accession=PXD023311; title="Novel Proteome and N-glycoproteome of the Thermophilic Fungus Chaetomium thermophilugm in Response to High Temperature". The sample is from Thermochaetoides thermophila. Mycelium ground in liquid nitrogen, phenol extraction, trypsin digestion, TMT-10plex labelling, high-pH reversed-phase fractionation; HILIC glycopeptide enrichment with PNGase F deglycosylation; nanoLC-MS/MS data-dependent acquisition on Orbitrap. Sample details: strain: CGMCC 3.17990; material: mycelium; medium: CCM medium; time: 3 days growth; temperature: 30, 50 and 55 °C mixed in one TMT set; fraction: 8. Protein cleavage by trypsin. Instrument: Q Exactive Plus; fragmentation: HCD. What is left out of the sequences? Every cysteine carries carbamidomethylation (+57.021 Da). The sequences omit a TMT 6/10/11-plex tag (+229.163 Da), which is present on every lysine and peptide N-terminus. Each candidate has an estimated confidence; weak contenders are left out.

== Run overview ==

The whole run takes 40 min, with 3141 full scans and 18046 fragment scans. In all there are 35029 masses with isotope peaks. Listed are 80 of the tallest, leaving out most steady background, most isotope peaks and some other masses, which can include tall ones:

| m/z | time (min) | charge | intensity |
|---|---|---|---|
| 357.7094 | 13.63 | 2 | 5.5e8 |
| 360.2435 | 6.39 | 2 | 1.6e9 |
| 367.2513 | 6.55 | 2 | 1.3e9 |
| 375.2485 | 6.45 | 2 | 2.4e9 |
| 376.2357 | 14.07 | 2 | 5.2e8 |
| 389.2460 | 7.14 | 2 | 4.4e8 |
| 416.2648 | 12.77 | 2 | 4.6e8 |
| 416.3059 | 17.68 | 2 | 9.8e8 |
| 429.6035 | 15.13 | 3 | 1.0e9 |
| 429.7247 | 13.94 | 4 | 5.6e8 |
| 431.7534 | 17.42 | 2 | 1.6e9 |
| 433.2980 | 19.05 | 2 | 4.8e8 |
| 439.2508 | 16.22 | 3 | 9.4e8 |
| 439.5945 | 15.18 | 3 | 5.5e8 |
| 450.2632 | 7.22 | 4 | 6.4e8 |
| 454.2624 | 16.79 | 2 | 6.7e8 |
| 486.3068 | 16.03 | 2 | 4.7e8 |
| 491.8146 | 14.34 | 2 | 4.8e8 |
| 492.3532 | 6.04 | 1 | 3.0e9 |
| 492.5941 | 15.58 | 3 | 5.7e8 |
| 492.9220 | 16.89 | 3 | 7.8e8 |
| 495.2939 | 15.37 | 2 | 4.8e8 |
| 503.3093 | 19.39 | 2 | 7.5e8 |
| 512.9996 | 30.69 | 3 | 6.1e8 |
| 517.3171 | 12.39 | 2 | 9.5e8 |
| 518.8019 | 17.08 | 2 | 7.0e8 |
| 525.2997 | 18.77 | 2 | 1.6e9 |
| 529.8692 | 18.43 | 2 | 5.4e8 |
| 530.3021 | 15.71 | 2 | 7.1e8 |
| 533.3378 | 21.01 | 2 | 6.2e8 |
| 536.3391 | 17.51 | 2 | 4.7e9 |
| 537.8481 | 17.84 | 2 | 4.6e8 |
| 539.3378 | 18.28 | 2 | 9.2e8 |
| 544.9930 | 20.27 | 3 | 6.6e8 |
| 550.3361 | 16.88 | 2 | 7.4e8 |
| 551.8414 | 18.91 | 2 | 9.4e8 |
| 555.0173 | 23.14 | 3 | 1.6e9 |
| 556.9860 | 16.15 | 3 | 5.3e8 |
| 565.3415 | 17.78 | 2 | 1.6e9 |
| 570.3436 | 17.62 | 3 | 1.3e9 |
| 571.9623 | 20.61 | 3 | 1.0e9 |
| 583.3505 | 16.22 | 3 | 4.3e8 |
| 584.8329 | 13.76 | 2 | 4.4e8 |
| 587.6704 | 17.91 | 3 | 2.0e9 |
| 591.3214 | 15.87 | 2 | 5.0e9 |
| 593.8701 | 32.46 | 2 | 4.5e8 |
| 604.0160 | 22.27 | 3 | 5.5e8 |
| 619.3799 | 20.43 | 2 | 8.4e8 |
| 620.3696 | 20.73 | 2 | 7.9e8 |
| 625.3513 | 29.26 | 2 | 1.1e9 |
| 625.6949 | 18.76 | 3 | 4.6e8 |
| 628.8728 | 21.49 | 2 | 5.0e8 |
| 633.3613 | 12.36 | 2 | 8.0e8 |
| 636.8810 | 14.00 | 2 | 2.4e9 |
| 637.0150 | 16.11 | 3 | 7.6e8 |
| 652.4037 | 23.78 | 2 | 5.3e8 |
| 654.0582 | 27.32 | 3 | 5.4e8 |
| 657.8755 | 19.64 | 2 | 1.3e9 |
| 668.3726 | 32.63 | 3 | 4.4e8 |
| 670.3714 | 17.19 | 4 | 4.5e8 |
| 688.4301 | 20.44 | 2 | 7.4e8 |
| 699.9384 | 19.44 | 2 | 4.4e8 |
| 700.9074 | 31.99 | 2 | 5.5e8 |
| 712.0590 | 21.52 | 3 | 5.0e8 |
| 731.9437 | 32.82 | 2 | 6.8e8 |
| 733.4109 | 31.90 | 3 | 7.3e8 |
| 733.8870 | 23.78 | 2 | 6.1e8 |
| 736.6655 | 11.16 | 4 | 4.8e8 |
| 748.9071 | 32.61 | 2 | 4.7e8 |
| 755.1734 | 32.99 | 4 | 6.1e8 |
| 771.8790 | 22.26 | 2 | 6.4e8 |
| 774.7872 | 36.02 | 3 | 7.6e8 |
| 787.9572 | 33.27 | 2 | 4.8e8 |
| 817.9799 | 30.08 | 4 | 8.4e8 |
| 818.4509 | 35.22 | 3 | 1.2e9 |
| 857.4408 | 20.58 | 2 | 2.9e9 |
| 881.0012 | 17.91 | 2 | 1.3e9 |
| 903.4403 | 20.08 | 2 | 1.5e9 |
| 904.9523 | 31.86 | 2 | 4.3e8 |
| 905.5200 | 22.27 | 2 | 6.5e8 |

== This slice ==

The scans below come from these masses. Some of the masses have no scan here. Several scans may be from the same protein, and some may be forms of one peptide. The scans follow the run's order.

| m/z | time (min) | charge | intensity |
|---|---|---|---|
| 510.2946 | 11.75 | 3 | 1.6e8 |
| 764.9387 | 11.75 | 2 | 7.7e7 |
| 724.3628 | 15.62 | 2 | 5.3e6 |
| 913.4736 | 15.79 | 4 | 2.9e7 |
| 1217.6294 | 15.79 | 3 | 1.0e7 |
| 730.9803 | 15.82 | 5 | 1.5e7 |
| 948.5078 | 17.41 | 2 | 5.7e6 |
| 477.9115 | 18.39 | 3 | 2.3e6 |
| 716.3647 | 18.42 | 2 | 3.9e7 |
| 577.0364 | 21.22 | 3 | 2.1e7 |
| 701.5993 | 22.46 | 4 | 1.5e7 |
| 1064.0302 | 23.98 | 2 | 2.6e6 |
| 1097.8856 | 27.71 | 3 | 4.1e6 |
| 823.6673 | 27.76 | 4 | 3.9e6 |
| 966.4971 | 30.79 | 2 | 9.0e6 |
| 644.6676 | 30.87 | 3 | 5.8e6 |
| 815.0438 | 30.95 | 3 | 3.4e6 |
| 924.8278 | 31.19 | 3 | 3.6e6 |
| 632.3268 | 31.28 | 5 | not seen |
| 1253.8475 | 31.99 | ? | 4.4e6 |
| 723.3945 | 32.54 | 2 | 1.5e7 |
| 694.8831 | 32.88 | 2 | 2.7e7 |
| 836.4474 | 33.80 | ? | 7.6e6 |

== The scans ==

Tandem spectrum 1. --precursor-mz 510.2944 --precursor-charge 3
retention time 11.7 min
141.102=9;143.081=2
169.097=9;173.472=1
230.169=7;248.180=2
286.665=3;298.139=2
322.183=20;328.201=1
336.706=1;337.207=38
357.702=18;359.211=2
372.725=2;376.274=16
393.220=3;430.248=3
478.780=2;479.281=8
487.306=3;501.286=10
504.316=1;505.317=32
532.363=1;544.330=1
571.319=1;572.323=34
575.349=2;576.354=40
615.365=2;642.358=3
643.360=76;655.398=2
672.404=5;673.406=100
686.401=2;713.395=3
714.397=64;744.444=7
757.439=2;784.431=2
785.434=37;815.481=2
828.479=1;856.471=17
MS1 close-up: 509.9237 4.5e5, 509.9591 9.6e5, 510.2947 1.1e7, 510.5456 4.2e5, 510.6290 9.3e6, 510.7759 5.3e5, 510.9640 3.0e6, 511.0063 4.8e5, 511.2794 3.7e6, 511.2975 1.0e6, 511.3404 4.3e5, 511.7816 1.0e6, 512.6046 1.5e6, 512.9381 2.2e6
Leading candidate: EAAAAAAAPAEK 99%
From: PH domain-containing protein (CTHT_0043960, G0S8Z2, Chaetomium thermophilum)
Peaks accounted for:
141.102 internal AP-CO
143.081 internal AA
169.097 internal AP
230.169 whole tag
298.139 internal PAE
328.201 y4-H2O++
337.207 y4++
359.211 b1
372.725 y5++
376.274 y1
430.248 b2
479.281 y8++
487.306 y2-H2O
501.286 b3
505.317 y2
544.330 a4
572.323 b4
576.354 y3
615.365 a5
643.360 b5
655.398 y4-H2O
673.406 y4
686.401 a6
714.397 b6
744.444 y5
757.439 a7
785.434 b7
815.481 y6
828.479 a8
856.471 b8

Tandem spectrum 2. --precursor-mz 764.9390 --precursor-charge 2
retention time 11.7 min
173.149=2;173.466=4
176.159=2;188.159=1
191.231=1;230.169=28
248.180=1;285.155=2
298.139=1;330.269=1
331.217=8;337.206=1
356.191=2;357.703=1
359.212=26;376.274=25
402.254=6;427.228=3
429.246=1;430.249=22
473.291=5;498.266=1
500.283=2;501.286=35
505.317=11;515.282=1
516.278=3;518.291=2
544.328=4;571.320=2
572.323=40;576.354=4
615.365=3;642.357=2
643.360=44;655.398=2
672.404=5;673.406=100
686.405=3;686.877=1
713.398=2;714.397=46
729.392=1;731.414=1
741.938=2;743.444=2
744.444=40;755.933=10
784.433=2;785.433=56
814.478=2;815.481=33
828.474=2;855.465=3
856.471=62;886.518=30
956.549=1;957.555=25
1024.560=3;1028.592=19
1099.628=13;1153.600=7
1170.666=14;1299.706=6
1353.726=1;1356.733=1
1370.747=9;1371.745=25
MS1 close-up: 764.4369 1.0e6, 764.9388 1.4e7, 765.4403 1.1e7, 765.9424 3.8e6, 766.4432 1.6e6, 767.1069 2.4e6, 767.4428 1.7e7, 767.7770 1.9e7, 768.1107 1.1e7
Same neutral mass as scan 1, in a different charge state and at about the same time. Shared peaks include scan 1's b7, b8, y1, y2, y3, y4, y5 and y6.
Leading candidate: EAAAAAAAPAEK 99%
From: PH domain-containing protein (CTHT_0043960, G0S8Z2, Chaetomium thermophilum)
Peaks accounted for:
230.169 whole tag
285.155 internal AAAA
298.139 internal PAE
331.217 a1
359.212 b1
376.274 y1
402.254 a2
430.249 b2
473.291 a3
501.286 b3
505.317 y2
544.328 a4
572.323 b4
576.354 y3
615.365 a5
643.360 b5
655.398 y4-H2O
673.406 y4
686.405 a6
714.397 b6
744.444 y5
755.933 p-H2O++
785.433 b7
815.481 y6
828.474 a8
856.471 b8
886.518 y7
957.555 y8
1024.560 b10
1028.592 y9
1099.628 y10
1153.600 b11
1170.666 y11

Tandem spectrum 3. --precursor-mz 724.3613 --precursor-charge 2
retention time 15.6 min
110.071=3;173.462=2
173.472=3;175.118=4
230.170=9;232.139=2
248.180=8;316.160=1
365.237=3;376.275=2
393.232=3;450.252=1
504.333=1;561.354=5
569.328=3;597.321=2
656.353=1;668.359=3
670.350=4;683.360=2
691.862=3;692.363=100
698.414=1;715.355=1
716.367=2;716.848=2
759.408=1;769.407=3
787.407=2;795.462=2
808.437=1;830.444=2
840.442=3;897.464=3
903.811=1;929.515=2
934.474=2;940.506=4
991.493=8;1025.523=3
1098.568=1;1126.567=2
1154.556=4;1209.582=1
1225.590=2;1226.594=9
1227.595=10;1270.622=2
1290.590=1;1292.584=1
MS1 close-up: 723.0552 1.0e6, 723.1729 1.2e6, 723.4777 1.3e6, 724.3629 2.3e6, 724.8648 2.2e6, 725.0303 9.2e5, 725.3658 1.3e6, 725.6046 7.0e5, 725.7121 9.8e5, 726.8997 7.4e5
Leading candidate: YGFATAGQTM[+15.9949]R 90%
From: Alpha-mannosidase (CTHT_0067100, G0SGP6, Chaetomium thermophilum)
Peaks accounted for:
175.118 y1
230.170 whole tag
365.237 a1
393.232 b1
450.252 b2
569.328 a3
597.321 b3
668.359 b4
692.363 p-CH4SO++
715.355 p-H2O++
716.367 y7-CH4SO
769.407 b5
787.407 y8-CH4SO
840.442 b6
897.464 b7
934.474 y9-CH4SO
991.493 y10-CH4SO
1025.523 b8
1098.568 a9
1126.567 b9

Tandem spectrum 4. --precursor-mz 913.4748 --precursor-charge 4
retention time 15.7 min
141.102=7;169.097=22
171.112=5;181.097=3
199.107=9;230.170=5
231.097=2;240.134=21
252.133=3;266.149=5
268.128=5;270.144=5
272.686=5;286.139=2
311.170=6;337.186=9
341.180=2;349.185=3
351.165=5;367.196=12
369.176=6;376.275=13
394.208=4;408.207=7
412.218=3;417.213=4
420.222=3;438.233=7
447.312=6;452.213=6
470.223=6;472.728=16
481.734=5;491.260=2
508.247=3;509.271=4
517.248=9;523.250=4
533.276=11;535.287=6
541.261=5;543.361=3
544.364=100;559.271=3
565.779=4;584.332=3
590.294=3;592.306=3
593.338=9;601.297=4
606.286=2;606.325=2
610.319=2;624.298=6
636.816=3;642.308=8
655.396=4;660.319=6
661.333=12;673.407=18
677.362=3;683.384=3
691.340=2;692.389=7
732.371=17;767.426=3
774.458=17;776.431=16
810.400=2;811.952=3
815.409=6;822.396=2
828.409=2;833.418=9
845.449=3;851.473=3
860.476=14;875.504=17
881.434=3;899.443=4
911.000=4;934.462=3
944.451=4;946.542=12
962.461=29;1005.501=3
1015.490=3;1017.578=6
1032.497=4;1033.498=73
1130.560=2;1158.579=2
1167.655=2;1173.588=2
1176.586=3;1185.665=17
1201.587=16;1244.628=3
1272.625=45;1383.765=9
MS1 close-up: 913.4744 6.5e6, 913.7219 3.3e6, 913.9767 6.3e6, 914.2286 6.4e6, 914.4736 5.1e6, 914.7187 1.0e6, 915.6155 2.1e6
Leading candidate: STDGAATEAPAAPTSTTATPAPAPTPAAATTEPAK 99%
From: PH domain-containing protein (CTHT_0043960, G0S8Z2, Chaetomium thermophilum)
Peaks accounted for:
141.102 internal AP-CO
169.097 internal AP
171.112 internal PT-CO
181.097 internal PT-H2O
199.107 internal PT
230.170 whole tag
231.097 internal TE
240.134 internal APA
252.133 internal APT-H2O
266.149 internal PAP
268.128 internal PTS-H2O
270.144 internal APT
272.686 y3++
286.139 internal PTS
311.170 internal APAA
337.186 internal PAAP
341.180 internal AAPT
367.196 internal TPAP
369.176 internal EAPA
376.275 y1
412.218 internal PAAAT
438.233 internal PAAPT
447.312 y2
509.271 internal PTPAAA
533.276 b3
535.287 internal PAPAPT
544.364 y3
559.271 internal PTSTTA
584.332 y10-H2O++
590.294 b4
593.338 y10++
655.396 y4-H2O
661.333 b5
673.407 y4
683.384 y12-H2O++
692.389 y12++
732.371 b6
767.426 y14-H2O++
774.458 y5
776.431 y14++
811.952 y15++
815.409 b7-H2O
833.418 b7
851.473 y16-H2O++
860.476 y16++
875.504 y6
911.000 y17++
934.462 a8
944.451 b8-H2O
946.542 y7
962.461 b8
1005.501 a9
1015.490 b9-H2O
1017.578 y8
1033.498 b9
1130.560 b10
1167.655 y10-H2O
1173.588 a11
1185.665 y10
1201.587 b11
1244.628 a12
1272.625 b12
1383.765 y12

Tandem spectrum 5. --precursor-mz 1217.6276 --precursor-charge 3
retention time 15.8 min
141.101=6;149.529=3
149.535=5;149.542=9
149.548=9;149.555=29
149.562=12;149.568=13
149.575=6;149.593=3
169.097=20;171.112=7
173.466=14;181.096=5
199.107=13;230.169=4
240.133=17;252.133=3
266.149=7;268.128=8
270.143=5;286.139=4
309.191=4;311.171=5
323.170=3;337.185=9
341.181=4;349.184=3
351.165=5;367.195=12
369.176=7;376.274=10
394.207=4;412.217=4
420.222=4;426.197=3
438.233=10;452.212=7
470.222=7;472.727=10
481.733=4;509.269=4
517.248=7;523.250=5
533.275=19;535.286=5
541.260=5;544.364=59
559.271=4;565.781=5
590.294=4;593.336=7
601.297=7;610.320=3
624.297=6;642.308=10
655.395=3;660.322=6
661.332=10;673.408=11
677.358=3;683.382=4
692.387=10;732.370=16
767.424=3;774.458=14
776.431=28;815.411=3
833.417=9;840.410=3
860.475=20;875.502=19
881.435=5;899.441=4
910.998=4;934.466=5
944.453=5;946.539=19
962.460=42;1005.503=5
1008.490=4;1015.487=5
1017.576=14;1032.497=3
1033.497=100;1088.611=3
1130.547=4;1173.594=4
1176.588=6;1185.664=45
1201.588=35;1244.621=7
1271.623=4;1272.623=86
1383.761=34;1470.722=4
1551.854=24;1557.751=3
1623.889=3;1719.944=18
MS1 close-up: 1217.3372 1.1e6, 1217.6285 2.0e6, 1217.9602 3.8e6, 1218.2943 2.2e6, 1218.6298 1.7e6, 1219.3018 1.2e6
The same neutral mass as scan 4, at another charge and at about the same time. Shared peaks include that scan's y8, y10, y10++, y12, y12++, y14++, y16++ and y17++.
Leading candidate: STDGAATEAPAAPTSTTATPAPAPTPAAATTEPAK 99%
From: PH domain-containing protein (CTHT_0043960, G0S8Z2, Chaetomium thermophilum)
Peaks accounted for:
141.101 internal AP-CO
169.097 internal AP
171.112 internal PT-CO
181.096 internal PT-H2O
199.107 internal PT
230.169 whole tag
240.133 internal APA
252.133 internal APT-H2O
266.149 internal PAP
268.128 internal PTS-H2O
270.143 internal APT
286.139 internal PTS
311.171 internal APAA
337.185 internal PAAP
341.181 internal AAPT
367.195 internal TPAP
369.176 internal EAPA
376.274 y1
412.217 internal PAAAT
438.233 internal PAAPT
509.269 internal PTPAAA
533.275 b3
535.286 internal PAPAPT
544.364 y3
559.271 internal PTSTTA
590.294 b4
593.336 y10++
655.395 y4-H2O
661.332 b5
673.408 y4
683.382 y12-H2O++
692.387 y12++
732.370 b6
767.424 y14-H2O++
774.458 y5
776.431 y14++
815.411 b7-H2O
833.417 b7
860.475 y16++
875.502 y6
910.998 y17++
934.466 a8
944.453 b8-H2O
946.539 y7
962.460 b8
1005.503 a9
1015.487 b9-H2O
1017.576 y8
1033.497 b9
1088.611 y9
1130.547 b10
1173.594 a11
1185.664 y10
1201.588 b11
1244.621 a12
1272.623 b12
1383.761 y12
1470.722 b14
1551.854 y14
1557.751 b15
1719.944 y16

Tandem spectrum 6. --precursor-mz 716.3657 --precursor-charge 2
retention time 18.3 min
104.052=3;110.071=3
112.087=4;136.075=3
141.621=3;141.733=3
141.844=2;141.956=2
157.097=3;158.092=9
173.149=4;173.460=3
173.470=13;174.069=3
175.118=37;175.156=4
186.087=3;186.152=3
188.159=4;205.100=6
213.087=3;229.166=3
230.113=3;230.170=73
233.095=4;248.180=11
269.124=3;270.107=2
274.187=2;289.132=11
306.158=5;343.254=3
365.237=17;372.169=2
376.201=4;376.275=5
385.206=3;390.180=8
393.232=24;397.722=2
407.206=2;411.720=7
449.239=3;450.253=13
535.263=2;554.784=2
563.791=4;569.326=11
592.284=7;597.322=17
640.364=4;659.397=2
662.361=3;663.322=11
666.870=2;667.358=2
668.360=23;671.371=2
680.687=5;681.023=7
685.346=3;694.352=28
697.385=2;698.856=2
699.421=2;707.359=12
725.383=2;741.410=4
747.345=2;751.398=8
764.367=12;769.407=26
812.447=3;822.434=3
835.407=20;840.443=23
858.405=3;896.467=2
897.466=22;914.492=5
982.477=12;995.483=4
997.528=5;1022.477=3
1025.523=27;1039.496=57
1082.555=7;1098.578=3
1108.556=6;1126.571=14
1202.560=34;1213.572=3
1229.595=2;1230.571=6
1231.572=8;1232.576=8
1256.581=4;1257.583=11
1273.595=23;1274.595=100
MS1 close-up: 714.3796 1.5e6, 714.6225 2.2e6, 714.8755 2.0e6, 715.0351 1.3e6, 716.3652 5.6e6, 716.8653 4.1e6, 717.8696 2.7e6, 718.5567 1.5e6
Against scan 3, the neutral mass is about 15.99 Da lighter. The peaks in common include that scan's b3, b4, b5, b6, b7, b8, b9 and y1.
Leading candidate: YGFATAGQTMR 99%
From: Alpha-mannosidase (CTHT_0067100, G0SGP6, Chaetomium thermophilum)
Peaks accounted for:
104.052 Imm-M
112.087 Imm-R-NH3
136.075 Imm-Y
158.092 y1-NH3
175.118 y1
186.087 internal GQ
205.100 internal TM-CO
230.113 internal QT
230.170 whole tag
233.095 internal TM
289.132 y2-NH3
306.158 y2
365.237 a1
390.180 y3-NH3
393.232 b1
407.206 y3
450.253 b2
535.263 y4
569.326 a3
592.284 y5
597.322 b3
640.364 a4
663.322 y6
668.360 b4
707.359 p-H2O++
741.410 a5
747.345 y7-NH3
751.398 b5-H2O
764.367 y7
769.407 b5
812.447 a6
822.434 b6-H2O
835.407 y8
840.443 b6
897.466 b7
982.477 y9
997.528 a8
1022.477 y10-NH3
1025.523 b8
1039.496 y10
1098.578 a9
1108.556 b9-H2O
1126.571 b9

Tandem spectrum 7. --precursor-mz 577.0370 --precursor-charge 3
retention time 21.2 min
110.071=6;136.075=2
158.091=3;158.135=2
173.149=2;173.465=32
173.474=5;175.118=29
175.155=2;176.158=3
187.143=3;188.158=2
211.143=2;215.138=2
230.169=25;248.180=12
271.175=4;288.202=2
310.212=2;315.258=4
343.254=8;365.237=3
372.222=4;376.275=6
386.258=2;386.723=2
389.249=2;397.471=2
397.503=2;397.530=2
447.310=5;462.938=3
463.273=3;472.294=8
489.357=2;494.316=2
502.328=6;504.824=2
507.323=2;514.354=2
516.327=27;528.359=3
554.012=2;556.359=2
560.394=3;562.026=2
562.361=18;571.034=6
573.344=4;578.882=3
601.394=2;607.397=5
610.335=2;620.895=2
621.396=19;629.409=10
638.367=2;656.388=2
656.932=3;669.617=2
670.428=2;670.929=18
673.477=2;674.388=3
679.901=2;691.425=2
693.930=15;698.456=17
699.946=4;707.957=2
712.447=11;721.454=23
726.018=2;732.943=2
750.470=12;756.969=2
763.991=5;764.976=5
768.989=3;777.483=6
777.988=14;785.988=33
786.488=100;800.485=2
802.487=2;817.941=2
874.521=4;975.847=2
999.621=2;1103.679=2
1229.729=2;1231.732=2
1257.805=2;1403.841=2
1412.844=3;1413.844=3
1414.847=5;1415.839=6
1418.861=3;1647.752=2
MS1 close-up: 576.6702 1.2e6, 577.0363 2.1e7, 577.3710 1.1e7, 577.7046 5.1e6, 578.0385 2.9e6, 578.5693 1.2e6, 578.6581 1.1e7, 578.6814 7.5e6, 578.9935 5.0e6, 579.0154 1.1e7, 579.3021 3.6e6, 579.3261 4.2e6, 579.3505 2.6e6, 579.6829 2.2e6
Leading candidate: LETTKPLVTLR 99%
From: Alpha-mannosidase (CTHT_0067100, G0SGP6, Chaetomium thermophilum)
Peaks accounted for:
158.091 y1-NH3
175.118 y1
230.169 whole tag
271.175 y2-NH3
288.202 y2
310.212 internal PLV
315.258 a1
343.254 b1
372.222 y3-NH3
386.258 y8+++
389.249 y3
472.294 b2
507.323 b5-H2O++
516.327 b5++
528.359 y7++
571.034 p-H2O+++
573.344 b3
578.882 y8++
601.394 y5
620.895 y9-NH3++
621.396 b7++
629.409 y9++
656.388 b4-H2O
670.929 b8++
674.388 b4
693.930 y10++
698.456 y6
712.447 b9-H2O++
721.454 b9++
768.989 b10-H2O++
777.988 b10++
1257.805 y9

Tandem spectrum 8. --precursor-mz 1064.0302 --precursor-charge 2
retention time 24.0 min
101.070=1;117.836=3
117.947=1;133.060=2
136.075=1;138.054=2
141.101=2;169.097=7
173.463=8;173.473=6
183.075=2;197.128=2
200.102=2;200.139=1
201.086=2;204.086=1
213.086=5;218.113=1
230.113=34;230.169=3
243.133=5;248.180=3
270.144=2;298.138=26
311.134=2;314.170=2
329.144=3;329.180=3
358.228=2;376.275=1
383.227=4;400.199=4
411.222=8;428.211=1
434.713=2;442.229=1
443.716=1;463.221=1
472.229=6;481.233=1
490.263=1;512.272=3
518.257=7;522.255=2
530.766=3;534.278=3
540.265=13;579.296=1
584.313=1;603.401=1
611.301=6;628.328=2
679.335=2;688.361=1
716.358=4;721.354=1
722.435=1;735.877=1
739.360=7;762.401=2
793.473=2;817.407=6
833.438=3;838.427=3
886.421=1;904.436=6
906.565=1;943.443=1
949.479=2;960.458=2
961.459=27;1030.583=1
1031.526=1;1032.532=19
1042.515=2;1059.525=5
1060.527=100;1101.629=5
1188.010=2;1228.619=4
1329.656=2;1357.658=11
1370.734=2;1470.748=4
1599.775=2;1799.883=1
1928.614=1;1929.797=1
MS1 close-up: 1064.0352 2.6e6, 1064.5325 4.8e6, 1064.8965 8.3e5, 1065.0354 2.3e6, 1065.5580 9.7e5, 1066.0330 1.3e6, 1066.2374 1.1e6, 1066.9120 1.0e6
Leading candidate: GACPTTSGVPAEIEAQVPN 99%
From: Glucanase (CTHT_0031000, G0S477, Chaetomium thermophilum)
Peaks accounted for:
101.070 Imm-Q
133.060 y1
141.101 internal PA-CO
169.097 internal PA
183.075 internal AE-H2O
197.128 internal VP
200.102 internal AQ
201.086 internal AE
213.086 y2-NH3
230.113 y2
230.169 whole tag
243.133 internal EI
298.138 internal PAE
311.134 internal EAQ-H2O
314.170 internal AEI
329.144 internal EAQ
329.180 y3
358.228 b2
411.222 internal PAEI
428.211 internal EAQV
442.229 internal IEAQ
490.263 a3
518.257 b3
540.265 internal PAEIE
611.301 internal PAEIEA
688.361 a5
716.358 b5
817.407 b6
886.421 b7-H2O
904.436 b7
943.443 b8-H2O
961.459 b8
1032.532 a9
1042.515 b9-H2O
1060.527 b9
1228.619 b11
1329.656 a12
1357.658 b12
1470.748 b13
1599.775 b14

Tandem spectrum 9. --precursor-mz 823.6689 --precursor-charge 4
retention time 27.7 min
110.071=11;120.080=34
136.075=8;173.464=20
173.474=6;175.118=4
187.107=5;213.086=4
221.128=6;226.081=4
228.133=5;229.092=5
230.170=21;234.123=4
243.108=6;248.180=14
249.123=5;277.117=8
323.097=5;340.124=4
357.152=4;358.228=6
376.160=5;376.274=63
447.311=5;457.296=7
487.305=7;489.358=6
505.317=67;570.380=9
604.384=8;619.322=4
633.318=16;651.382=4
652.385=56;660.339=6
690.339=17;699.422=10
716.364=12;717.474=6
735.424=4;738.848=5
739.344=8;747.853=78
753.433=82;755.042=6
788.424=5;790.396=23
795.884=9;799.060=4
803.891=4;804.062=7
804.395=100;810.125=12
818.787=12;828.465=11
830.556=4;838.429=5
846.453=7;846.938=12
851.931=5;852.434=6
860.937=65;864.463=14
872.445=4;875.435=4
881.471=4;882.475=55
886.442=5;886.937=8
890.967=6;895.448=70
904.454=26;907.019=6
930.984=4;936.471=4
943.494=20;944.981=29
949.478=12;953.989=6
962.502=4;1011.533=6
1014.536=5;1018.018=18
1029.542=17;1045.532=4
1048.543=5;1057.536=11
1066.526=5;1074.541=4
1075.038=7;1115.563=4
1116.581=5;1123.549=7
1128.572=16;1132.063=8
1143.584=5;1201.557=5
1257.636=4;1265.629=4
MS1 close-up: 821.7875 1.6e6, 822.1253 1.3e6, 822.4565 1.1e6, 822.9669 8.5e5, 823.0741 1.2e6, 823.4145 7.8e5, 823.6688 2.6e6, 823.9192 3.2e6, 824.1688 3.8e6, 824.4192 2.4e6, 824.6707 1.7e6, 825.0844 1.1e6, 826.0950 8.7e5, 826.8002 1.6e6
Leading candidate: QVIEEN[+0.9840]NAHNDLISVQNNFETFEK 95%
From: PH domain-containing protein (CTHT_0043960, G0S8Z2, Chaetomium thermophilum)
Peaks accounted for:
110.071 Imm-H
120.080 Imm-F
187.107 internal SV
221.128 internal TF-CO
228.133 internal VQ
229.092 internal NN
230.170 whole tag
243.108 internal QN
249.123 internal TF
277.117 internal FE
357.152 internal QNN
358.228 b1
376.160 internal NNF
376.274 y1
457.296 b2
487.305 y2-H2O
505.317 y2
570.380 b3
633.318 b9++
652.385 y3
690.339 b10++
699.422 b4
735.424 y4-H2O
738.848 b11-H2O++
739.344 b11-NH3++
747.853 b11++
753.433 y4
795.884 b12-NH3++
804.395 b12++
828.465 b5
851.931 b13-H2O++
852.434 b13-H2O++ M+1
860.937 b13++
864.463 y5-H2O
882.475 y5
890.967 y13-NH3++
895.448 b14-H2O++
904.454 b14++
943.494 b6
944.981 b15-H2O++
953.989 b15++
1011.533 y6-H2O
1018.018 b16++
1029.542 y6
1057.536 b7
1066.526 b17-NH3++
1075.038 b17++
1123.549 b18-NH3++
1128.572 b8
1132.063 b18++
1143.584 y7
1257.636 y8
1265.629 b9

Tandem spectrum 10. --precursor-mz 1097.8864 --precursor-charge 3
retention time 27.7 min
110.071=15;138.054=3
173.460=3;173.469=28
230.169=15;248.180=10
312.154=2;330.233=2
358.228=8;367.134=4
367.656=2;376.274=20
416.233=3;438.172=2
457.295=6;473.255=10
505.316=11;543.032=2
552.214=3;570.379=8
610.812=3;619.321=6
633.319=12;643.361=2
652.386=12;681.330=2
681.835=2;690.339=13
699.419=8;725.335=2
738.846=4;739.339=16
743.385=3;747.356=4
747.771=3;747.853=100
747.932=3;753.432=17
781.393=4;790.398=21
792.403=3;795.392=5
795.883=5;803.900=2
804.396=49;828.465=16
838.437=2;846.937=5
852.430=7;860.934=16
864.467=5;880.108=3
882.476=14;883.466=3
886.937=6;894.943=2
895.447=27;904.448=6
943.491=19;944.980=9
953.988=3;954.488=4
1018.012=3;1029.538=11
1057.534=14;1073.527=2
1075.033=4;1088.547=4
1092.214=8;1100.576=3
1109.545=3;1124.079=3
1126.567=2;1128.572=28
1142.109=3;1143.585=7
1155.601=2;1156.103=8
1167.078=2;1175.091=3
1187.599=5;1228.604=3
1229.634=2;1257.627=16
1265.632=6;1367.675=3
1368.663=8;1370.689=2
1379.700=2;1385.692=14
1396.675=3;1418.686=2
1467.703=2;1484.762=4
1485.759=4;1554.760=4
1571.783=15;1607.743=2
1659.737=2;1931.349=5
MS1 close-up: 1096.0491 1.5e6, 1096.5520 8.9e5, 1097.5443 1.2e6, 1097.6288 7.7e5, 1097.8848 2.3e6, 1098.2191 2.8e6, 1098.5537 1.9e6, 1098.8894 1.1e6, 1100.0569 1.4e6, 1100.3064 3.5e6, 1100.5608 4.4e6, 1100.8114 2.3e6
Same neutral mass as scan 9, at another charge and at about the same time. Recurring here: that scan's y1, y2, y3, y4, y5, y6, y7 and y8.
Leading candidate: QVIEEN[+0.9840]NAHNDLISVQNNFETFEK 98%
From: PH domain-containing protein (CTHT_0043960, G0S8Z2, Chaetomium thermophilum)
Peaks accounted for:
110.071 Imm-H
230.169 whole tag
330.233 a1
358.228 b1
367.134 internal HND
376.274 y1
438.172 internal N[+0.9840]NAH
457.295 b2
505.316 y2
570.379 b3
633.319 b9++
652.386 y3
681.330 b10-H2O++
681.835 b10-H2O++ M+1
690.339 b10++
699.419 b4
738.846 b11-H2O++
739.339 b11-NH3++
747.853 b11++
753.432 y4
795.392 b12-H2O++
795.883 b12-NH3++
804.396 b12++
828.465 b5
852.430 b13-NH3++
860.934 b13++
864.467 y5-H2O
882.476 y5
895.447 b14-H2O++
904.448 b14++
943.491 b6
944.980 b15-H2O++
953.988 b15++
954.488 b15++ M+1
1018.012 b16++
1029.538 y6
1057.534 b7
1073.527 y16-H2O++
1075.033 b17++
1092.214 p-NH3+++
1100.576 a8
1109.545 y17-NH3++
1126.567 y7-NH3
1128.572 b8
1143.585 y7
1175.091 y18++
1257.627 y8
1265.632 b9
1367.675 y9-H2O
1368.663 y9-NH3
1385.692 y9
1467.703 y23++
1484.762 y10
1485.759 y10 M+1
1554.760 y11-NH3
1571.783 y11

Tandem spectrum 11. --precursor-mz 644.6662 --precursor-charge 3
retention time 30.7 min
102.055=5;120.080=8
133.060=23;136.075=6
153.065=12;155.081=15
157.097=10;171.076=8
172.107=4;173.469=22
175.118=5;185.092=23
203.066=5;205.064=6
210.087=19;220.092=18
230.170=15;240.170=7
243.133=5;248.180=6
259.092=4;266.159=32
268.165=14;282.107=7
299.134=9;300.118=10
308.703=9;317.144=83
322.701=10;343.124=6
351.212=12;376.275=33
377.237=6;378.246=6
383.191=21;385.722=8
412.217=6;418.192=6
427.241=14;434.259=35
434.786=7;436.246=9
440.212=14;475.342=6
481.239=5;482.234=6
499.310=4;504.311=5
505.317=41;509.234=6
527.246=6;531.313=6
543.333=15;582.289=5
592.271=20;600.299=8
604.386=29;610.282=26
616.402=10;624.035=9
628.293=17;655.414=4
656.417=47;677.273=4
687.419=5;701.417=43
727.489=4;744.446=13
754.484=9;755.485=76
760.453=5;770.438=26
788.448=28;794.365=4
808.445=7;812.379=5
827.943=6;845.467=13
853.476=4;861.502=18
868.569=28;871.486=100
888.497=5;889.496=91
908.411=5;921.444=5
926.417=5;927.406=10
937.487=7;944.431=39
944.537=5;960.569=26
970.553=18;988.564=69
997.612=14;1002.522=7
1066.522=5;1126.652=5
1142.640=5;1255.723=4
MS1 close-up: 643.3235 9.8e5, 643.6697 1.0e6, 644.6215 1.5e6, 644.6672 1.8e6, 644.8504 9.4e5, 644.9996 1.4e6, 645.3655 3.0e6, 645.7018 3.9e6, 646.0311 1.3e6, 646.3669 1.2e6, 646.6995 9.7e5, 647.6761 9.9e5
Leading candidate: FGPIGSTVPGLDGSTPSN 99%
From: Glucanase (CTHT_0031000, G0S477, Chaetomium thermophilum)
Peaks accounted for:
120.080 Imm-F
133.060 y1
155.081 internal GP
157.097 internal PS-CO
185.092 internal PS
203.066 y2-NH3
220.092 y2
230.170 whole tag
268.165 internal GPI
299.134 y3-H2O
300.118 y3-NH3
317.144 y3
377.237 b1
383.191 internal PGLD
418.192 y4
434.259 b2
440.212 internal PGLDG
527.246 internal PGLDGS
531.313 b3
677.273 y7
701.417 b5
760.453 a6
770.438 b6-H2O
788.448 b6
861.502 a7
871.486 b7-H2O
889.496 b7
926.417 y10-H2O
927.406 y10-NH3
944.431 y10
960.569 a8
970.553 b8-H2O
988.564 b8
1142.640 b10
1255.723 b11

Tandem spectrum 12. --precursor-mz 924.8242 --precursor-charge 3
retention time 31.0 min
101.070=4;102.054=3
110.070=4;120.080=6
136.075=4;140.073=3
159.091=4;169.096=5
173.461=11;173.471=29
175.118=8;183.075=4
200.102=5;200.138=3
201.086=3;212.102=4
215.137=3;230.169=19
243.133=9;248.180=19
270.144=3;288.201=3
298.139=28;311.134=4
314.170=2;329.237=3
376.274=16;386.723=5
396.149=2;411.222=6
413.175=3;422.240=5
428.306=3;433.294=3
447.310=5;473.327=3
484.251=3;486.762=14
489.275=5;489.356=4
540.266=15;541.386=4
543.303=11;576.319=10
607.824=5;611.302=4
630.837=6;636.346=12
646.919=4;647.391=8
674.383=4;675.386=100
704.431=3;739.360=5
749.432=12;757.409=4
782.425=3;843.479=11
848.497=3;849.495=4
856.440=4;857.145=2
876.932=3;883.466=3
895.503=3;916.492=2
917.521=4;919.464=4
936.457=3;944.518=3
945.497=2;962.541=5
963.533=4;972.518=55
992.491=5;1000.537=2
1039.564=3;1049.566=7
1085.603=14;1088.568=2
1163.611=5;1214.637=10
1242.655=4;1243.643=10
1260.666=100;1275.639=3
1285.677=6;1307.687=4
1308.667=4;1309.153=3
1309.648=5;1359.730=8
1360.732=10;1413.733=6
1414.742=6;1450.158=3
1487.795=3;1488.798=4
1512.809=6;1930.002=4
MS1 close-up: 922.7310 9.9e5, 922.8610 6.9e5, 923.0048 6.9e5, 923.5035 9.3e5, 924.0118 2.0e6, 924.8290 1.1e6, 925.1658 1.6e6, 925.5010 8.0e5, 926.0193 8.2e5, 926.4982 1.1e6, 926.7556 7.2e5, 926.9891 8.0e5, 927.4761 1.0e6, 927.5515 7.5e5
Leading candidate: TTSGVPAEIEAQVPNSNVIFSNIR 99%
From: Glucanase (CTHT_0031000, G0S477, Chaetomium thermophilum)
Peaks accounted for:
101.070 Imm-Q
102.054 Imm-E
120.080 Imm-F
169.096 internal PA
175.118 y1
183.075 internal AE-H2O
200.102 internal AQ
201.086 internal AE
212.102 internal PN
215.137 internal EI-CO
230.169 whole tag
243.133 internal EI
288.201 y2
298.139 internal PAE
314.170 internal AEI
411.222 internal PAEI
413.175 internal PNSN
489.275 y4
540.266 internal PAEIE
576.319 b4
611.302 internal PAEIEA
630.837 y11++
636.346 y5
647.391 a5
675.386 b5
749.432 y6
843.479 b7
848.497 y7
849.495 y7 M+1
944.518 y8-H2O
962.541 y8
972.518 b8
1049.566 y9
1085.603 b9
1163.611 y10
1214.637 b10
1242.655 y11-H2O
1243.643 y11-NH3
1260.666 y11
1285.677 b11
1359.730 y12
1360.732 y12 M+1
1413.733 b12
1414.742 b12 M+1
1487.795 y13
1488.798 y13 M+1
1512.809 b13
1930.002 y17

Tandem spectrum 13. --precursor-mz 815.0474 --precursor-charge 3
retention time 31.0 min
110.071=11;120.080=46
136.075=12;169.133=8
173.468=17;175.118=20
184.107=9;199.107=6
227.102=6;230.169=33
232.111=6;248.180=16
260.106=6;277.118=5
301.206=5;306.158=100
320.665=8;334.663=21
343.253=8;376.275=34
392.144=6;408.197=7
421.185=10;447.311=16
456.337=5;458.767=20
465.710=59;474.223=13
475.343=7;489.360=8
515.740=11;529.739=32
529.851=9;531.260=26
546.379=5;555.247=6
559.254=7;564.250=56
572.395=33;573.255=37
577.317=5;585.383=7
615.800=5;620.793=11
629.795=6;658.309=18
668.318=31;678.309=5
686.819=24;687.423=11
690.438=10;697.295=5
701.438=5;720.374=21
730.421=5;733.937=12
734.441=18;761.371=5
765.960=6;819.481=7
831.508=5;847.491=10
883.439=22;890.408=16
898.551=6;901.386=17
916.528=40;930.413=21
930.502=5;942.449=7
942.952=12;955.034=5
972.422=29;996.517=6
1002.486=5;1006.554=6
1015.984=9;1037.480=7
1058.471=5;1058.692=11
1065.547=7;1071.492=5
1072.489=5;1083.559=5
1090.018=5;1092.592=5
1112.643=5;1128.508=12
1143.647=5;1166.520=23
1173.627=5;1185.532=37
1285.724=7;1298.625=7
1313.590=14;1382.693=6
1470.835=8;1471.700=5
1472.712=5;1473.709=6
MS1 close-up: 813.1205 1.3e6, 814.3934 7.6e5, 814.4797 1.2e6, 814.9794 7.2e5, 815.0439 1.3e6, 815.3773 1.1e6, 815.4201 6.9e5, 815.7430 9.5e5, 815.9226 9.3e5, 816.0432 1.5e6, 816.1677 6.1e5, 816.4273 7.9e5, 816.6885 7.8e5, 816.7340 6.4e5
Leading candidate: EGDHFDQSLGGVAGFFEN[+0.9840]MR 90%
From: PH domain-containing protein (CTHT_0043960, G0S8Z2, Chaetomium thermophilum)
Peaks accounted for:
110.071 Imm-H
120.080 Imm-F
175.118 y1
230.169 whole tag
277.118 internal FE
306.158 y2
334.663 b4++
392.144 internal FEN[+0.9840]
408.197 b5++
421.185 y3
465.710 b6++
529.739 b7++
531.260 b3
564.250 b8-H2O++
573.255 b8++
620.793 b9-H2O++
629.795 b9++
658.309 b10++
668.318 b4
678.309 b11-NH3++
686.819 b11++
697.295 y5
901.386 y7
930.413 b6
972.422 y8
1058.471 b7
1071.492 y9
1072.489 y9 M+1
1128.508 y10
1185.532 y11
1298.625 y12
1471.700 b12
1472.712 b12 M+1
1473.709 b12 M+2

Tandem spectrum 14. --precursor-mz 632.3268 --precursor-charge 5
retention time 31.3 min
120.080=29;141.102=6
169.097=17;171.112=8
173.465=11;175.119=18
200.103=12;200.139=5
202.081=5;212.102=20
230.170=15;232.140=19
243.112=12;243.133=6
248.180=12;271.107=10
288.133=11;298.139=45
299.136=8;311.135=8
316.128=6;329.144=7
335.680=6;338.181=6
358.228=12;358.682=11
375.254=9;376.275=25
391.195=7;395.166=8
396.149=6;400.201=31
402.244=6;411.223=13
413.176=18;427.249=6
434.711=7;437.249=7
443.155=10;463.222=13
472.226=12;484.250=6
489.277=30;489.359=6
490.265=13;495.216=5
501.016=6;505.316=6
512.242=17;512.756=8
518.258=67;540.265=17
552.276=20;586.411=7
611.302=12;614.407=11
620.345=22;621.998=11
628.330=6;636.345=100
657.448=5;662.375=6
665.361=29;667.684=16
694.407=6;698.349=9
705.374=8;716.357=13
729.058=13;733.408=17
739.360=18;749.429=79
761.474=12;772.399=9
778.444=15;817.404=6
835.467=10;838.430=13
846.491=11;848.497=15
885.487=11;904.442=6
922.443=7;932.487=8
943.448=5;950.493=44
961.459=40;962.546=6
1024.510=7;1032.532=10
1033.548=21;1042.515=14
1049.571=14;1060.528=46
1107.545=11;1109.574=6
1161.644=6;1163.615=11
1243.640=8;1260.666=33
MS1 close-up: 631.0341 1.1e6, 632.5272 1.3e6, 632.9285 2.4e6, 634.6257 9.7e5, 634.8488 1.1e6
Relative to scan 12, the neutral mass is about 385.15 Da heavier. The peaks in common include scan 12's y4, y5, y6, y7, y8, y9, y10 and y11. Moved by the same mass: that scan's b4 to 961.459 (b8 here), b5 to 1060.528 (b9 here).
Leading candidate: GACPTTSGVPAEIEAQVPNSNVIFSNIR 99%
From: Glucanase (CTHT_0031000, G0S477, Chaetomium thermophilum)
Peaks accounted for:
120.080 Imm-F
175.119 y1
230.170 whole tag
298.139 internal PAE
299.136 internal PNS
311.135 internal EAQ-H2O
329.144 internal EAQ
358.228 b2
402.244 y3
411.223 internal PAEI
413.176 internal PNSN
489.277 y4
490.265 a3
512.242 internal PNSNV
518.258 b3
540.265 internal PAEIE
611.302 internal PAEIEA
636.345 y5
698.349 b5-H2O
716.357 b5
749.429 y6
817.404 b6
848.497 y7
904.442 b7
943.448 b8-H2O
961.459 b8
962.546 y8
1032.532 a9
1042.515 b9-H2O
1049.571 y9
1060.528 b9
1163.615 y10
1243.640 y11-NH3
1260.666 y11

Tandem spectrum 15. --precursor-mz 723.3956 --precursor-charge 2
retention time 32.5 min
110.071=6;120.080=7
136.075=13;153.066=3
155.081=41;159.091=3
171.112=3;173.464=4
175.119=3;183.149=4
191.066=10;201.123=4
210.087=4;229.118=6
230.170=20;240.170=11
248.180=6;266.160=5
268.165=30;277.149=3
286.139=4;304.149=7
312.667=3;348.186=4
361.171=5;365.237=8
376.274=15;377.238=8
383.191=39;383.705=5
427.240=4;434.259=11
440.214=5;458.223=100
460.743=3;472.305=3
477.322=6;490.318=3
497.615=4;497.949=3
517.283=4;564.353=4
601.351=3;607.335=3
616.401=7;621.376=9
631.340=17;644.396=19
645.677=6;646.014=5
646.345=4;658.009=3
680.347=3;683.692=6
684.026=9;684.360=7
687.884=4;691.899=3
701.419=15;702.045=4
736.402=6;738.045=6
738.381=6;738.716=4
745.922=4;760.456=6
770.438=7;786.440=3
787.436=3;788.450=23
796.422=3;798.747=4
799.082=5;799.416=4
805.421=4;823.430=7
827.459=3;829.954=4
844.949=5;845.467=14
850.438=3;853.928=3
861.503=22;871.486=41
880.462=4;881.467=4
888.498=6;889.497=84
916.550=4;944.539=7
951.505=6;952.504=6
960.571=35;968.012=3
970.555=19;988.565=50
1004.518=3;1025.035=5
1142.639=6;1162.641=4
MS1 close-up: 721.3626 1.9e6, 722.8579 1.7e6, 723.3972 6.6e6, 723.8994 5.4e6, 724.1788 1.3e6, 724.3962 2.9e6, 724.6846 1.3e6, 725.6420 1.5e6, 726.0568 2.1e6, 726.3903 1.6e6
Relative to scan 11, this peptide measures about 486.20 Da lighter. Recurring here: scan 11's b1, b2, b5, b6, b7, b8 and b10. Moved by the same mass: that scan's y10 to 458.223 (y5 here).
Leading candidate: FGPIGSTVPGLDG 99%
From: Glucanase (CTHT_0031000, G0S477, Chaetomium thermophilum)
Peaks accounted for:
120.080 Imm-F
155.081 internal GP
171.112 internal IG
191.066 y2
201.123 internal TV
229.118 internal LD
230.170 whole tag
268.165 internal GPI
286.139 y3-H2O
304.149 y3
361.171 y4
377.238 b1
383.191 internal PGLD
434.259 b2
440.214 y5-H2O
458.223 y5
616.401 a4
644.396 b4
701.419 b5
760.456 a6
770.438 b6-H2O
788.450 b6
861.503 a7
871.486 b7-H2O
889.497 b7
960.571 a8
970.555 b8-H2O
988.565 b8
1142.639 b10

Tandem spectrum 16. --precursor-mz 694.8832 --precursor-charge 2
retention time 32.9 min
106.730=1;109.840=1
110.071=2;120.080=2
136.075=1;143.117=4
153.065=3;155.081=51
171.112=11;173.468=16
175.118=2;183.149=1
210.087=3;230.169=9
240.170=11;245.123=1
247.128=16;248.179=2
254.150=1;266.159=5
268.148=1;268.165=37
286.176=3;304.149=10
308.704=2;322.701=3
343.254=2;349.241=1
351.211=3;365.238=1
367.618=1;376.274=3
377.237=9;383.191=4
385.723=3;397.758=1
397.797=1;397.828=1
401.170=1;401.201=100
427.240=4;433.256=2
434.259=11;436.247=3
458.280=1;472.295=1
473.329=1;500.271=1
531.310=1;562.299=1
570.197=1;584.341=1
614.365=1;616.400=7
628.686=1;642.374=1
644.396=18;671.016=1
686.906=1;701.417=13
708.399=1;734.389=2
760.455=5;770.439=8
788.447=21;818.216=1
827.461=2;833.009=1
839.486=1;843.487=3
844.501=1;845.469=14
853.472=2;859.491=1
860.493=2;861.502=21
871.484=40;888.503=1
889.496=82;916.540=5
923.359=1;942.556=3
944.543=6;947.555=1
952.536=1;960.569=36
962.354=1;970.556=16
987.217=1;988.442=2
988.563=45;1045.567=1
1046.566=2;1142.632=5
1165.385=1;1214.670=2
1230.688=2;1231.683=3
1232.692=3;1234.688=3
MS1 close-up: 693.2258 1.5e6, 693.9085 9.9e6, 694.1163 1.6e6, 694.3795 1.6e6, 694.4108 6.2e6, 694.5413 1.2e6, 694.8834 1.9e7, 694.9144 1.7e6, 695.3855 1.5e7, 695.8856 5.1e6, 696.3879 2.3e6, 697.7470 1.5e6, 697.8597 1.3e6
Against scan 15, the neutral mass is about 57.02 Da lighter. Recurring here: scan 15's b1, b2, b4, b5, b6, b7, b8 and b10. Shifted by that mass: that scan's y3 to 247.128 (y2 here), y4 to 304.149 (y3 here), y5 to 401.201 (y4 here).
Leading candidate: FGPIGSTVPGLD 99%
From: Glucanase (CTHT_0031000, G0S477, Chaetomium thermophilum)
Peaks accounted for:
120.080 Imm-F
143.117 internal IG-CO
155.081 internal GP
171.112 internal IG
230.169 whole tag
247.128 y2
254.150 internal VPG
268.165 internal GPI
304.149 y3
349.241 a1
377.237 b1
383.191 y4-H2O
401.201 y4
434.259 b2
500.271 y5
531.310 b3
616.400 a4
644.396 b4
701.417 b5
760.455 a6
770.439 b6-H2O
788.447 b6
861.502 a7
871.484 b7-H2O
889.496 b7
960.569 a8
970.556 b8-H2O
988.563 b8
1142.632 b10

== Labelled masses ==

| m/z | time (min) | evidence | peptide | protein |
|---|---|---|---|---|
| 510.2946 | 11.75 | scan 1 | EAAAAAAAPAEK | PH domain-containing protein (G0S8Z2) |
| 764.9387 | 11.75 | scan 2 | EAAAAAAAPAEK | PH domain-containing protein (G0S8Z2) |
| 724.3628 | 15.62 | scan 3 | YGFATAGQTM[+15.9949]R | Alpha-mannosidase (G0SGP6) |
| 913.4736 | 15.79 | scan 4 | STDGAATEAPAAPTSTTATPAPAPTPAAATTEPAK | PH domain-containing protein (G0S8Z2) |
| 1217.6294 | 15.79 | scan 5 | STDGAATEAPAAPTSTTATPAPAPTPAAATTEPAK | PH domain-containing protein (G0S8Z2) |
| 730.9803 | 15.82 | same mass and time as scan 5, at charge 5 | STDGAATEAPAAPTSTTATPAPAPTPAAATTEPAK | PH domain-containing protein (G0S8Z2) |
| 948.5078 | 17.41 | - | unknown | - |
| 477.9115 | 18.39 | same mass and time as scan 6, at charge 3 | YGFATAGQTMR | Alpha-mannosidase (G0SGP6) |
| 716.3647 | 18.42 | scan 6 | YGFATAGQTMR | Alpha-mannosidase (G0SGP6) |
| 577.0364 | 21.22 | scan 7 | LETTKPLVTLR | Alpha-mannosidase (G0SGP6) |
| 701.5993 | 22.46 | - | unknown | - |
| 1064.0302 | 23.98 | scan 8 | GACPTTSGVPAEIEAQVPN | Glucanase (G0S477) |
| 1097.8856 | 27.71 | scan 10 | QVIEEN[+0.9840]NAHNDLISVQNNFETFEK | PH domain-containing protein (G0S8Z2) |
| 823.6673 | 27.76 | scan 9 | QVIEEN[+0.9840]NAHNDLISVQNNFETFEK | PH domain-containing protein (G0S8Z2) |
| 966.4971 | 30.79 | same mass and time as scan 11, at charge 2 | FGPIGSTVPGLDGSTPSN | Glucanase (G0S477) |
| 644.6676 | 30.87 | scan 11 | FGPIGSTVPGLDGSTPSN | Glucanase (G0S477) |
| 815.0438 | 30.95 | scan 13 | EGDHFDQSLGGVAGFFEN[+0.9840]MR | PH domain-containing protein (G0S8Z2) |
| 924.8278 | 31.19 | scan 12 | TTSGVPAEIEAQVPNSNVIFSNIR | Glucanase (G0S477) |
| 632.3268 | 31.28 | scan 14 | GACPTTSGVPAEIEAQVPNSNVIFSNIR | Glucanase (G0S477) |
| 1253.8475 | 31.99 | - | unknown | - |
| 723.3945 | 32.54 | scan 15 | FGPIGSTVPGLDG | Glucanase (G0S477) |
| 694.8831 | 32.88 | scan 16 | FGPIGSTVPGLD | Glucanase (G0S477) |
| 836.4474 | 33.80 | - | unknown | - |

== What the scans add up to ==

- Scans 1, 2, 4, 5, 9, 10 and 13: 4 peptides of PH domain-containing protein (CTHT_0043960, G0S8Z2, Chaetomium thermophilum). These scans cover residues 21-55, 145-164, 262-285 and 533-544 of its 550 residues.
- Scans 3, 6 and 7: 2 peptides of Alpha-mannosidase (CTHT_0067100, G0SGP6, Chaetomium thermophilum). These scans cover residues 701-711 and 905-915 of its 1079 residues.
- Scans 8, 11, 12, 14, 15 and 16: 6 peptides of Glucanase (CTHT_0031000, G0S477, Chaetomium thermophilum). These scans cover residues 417-462 of its 530 residues.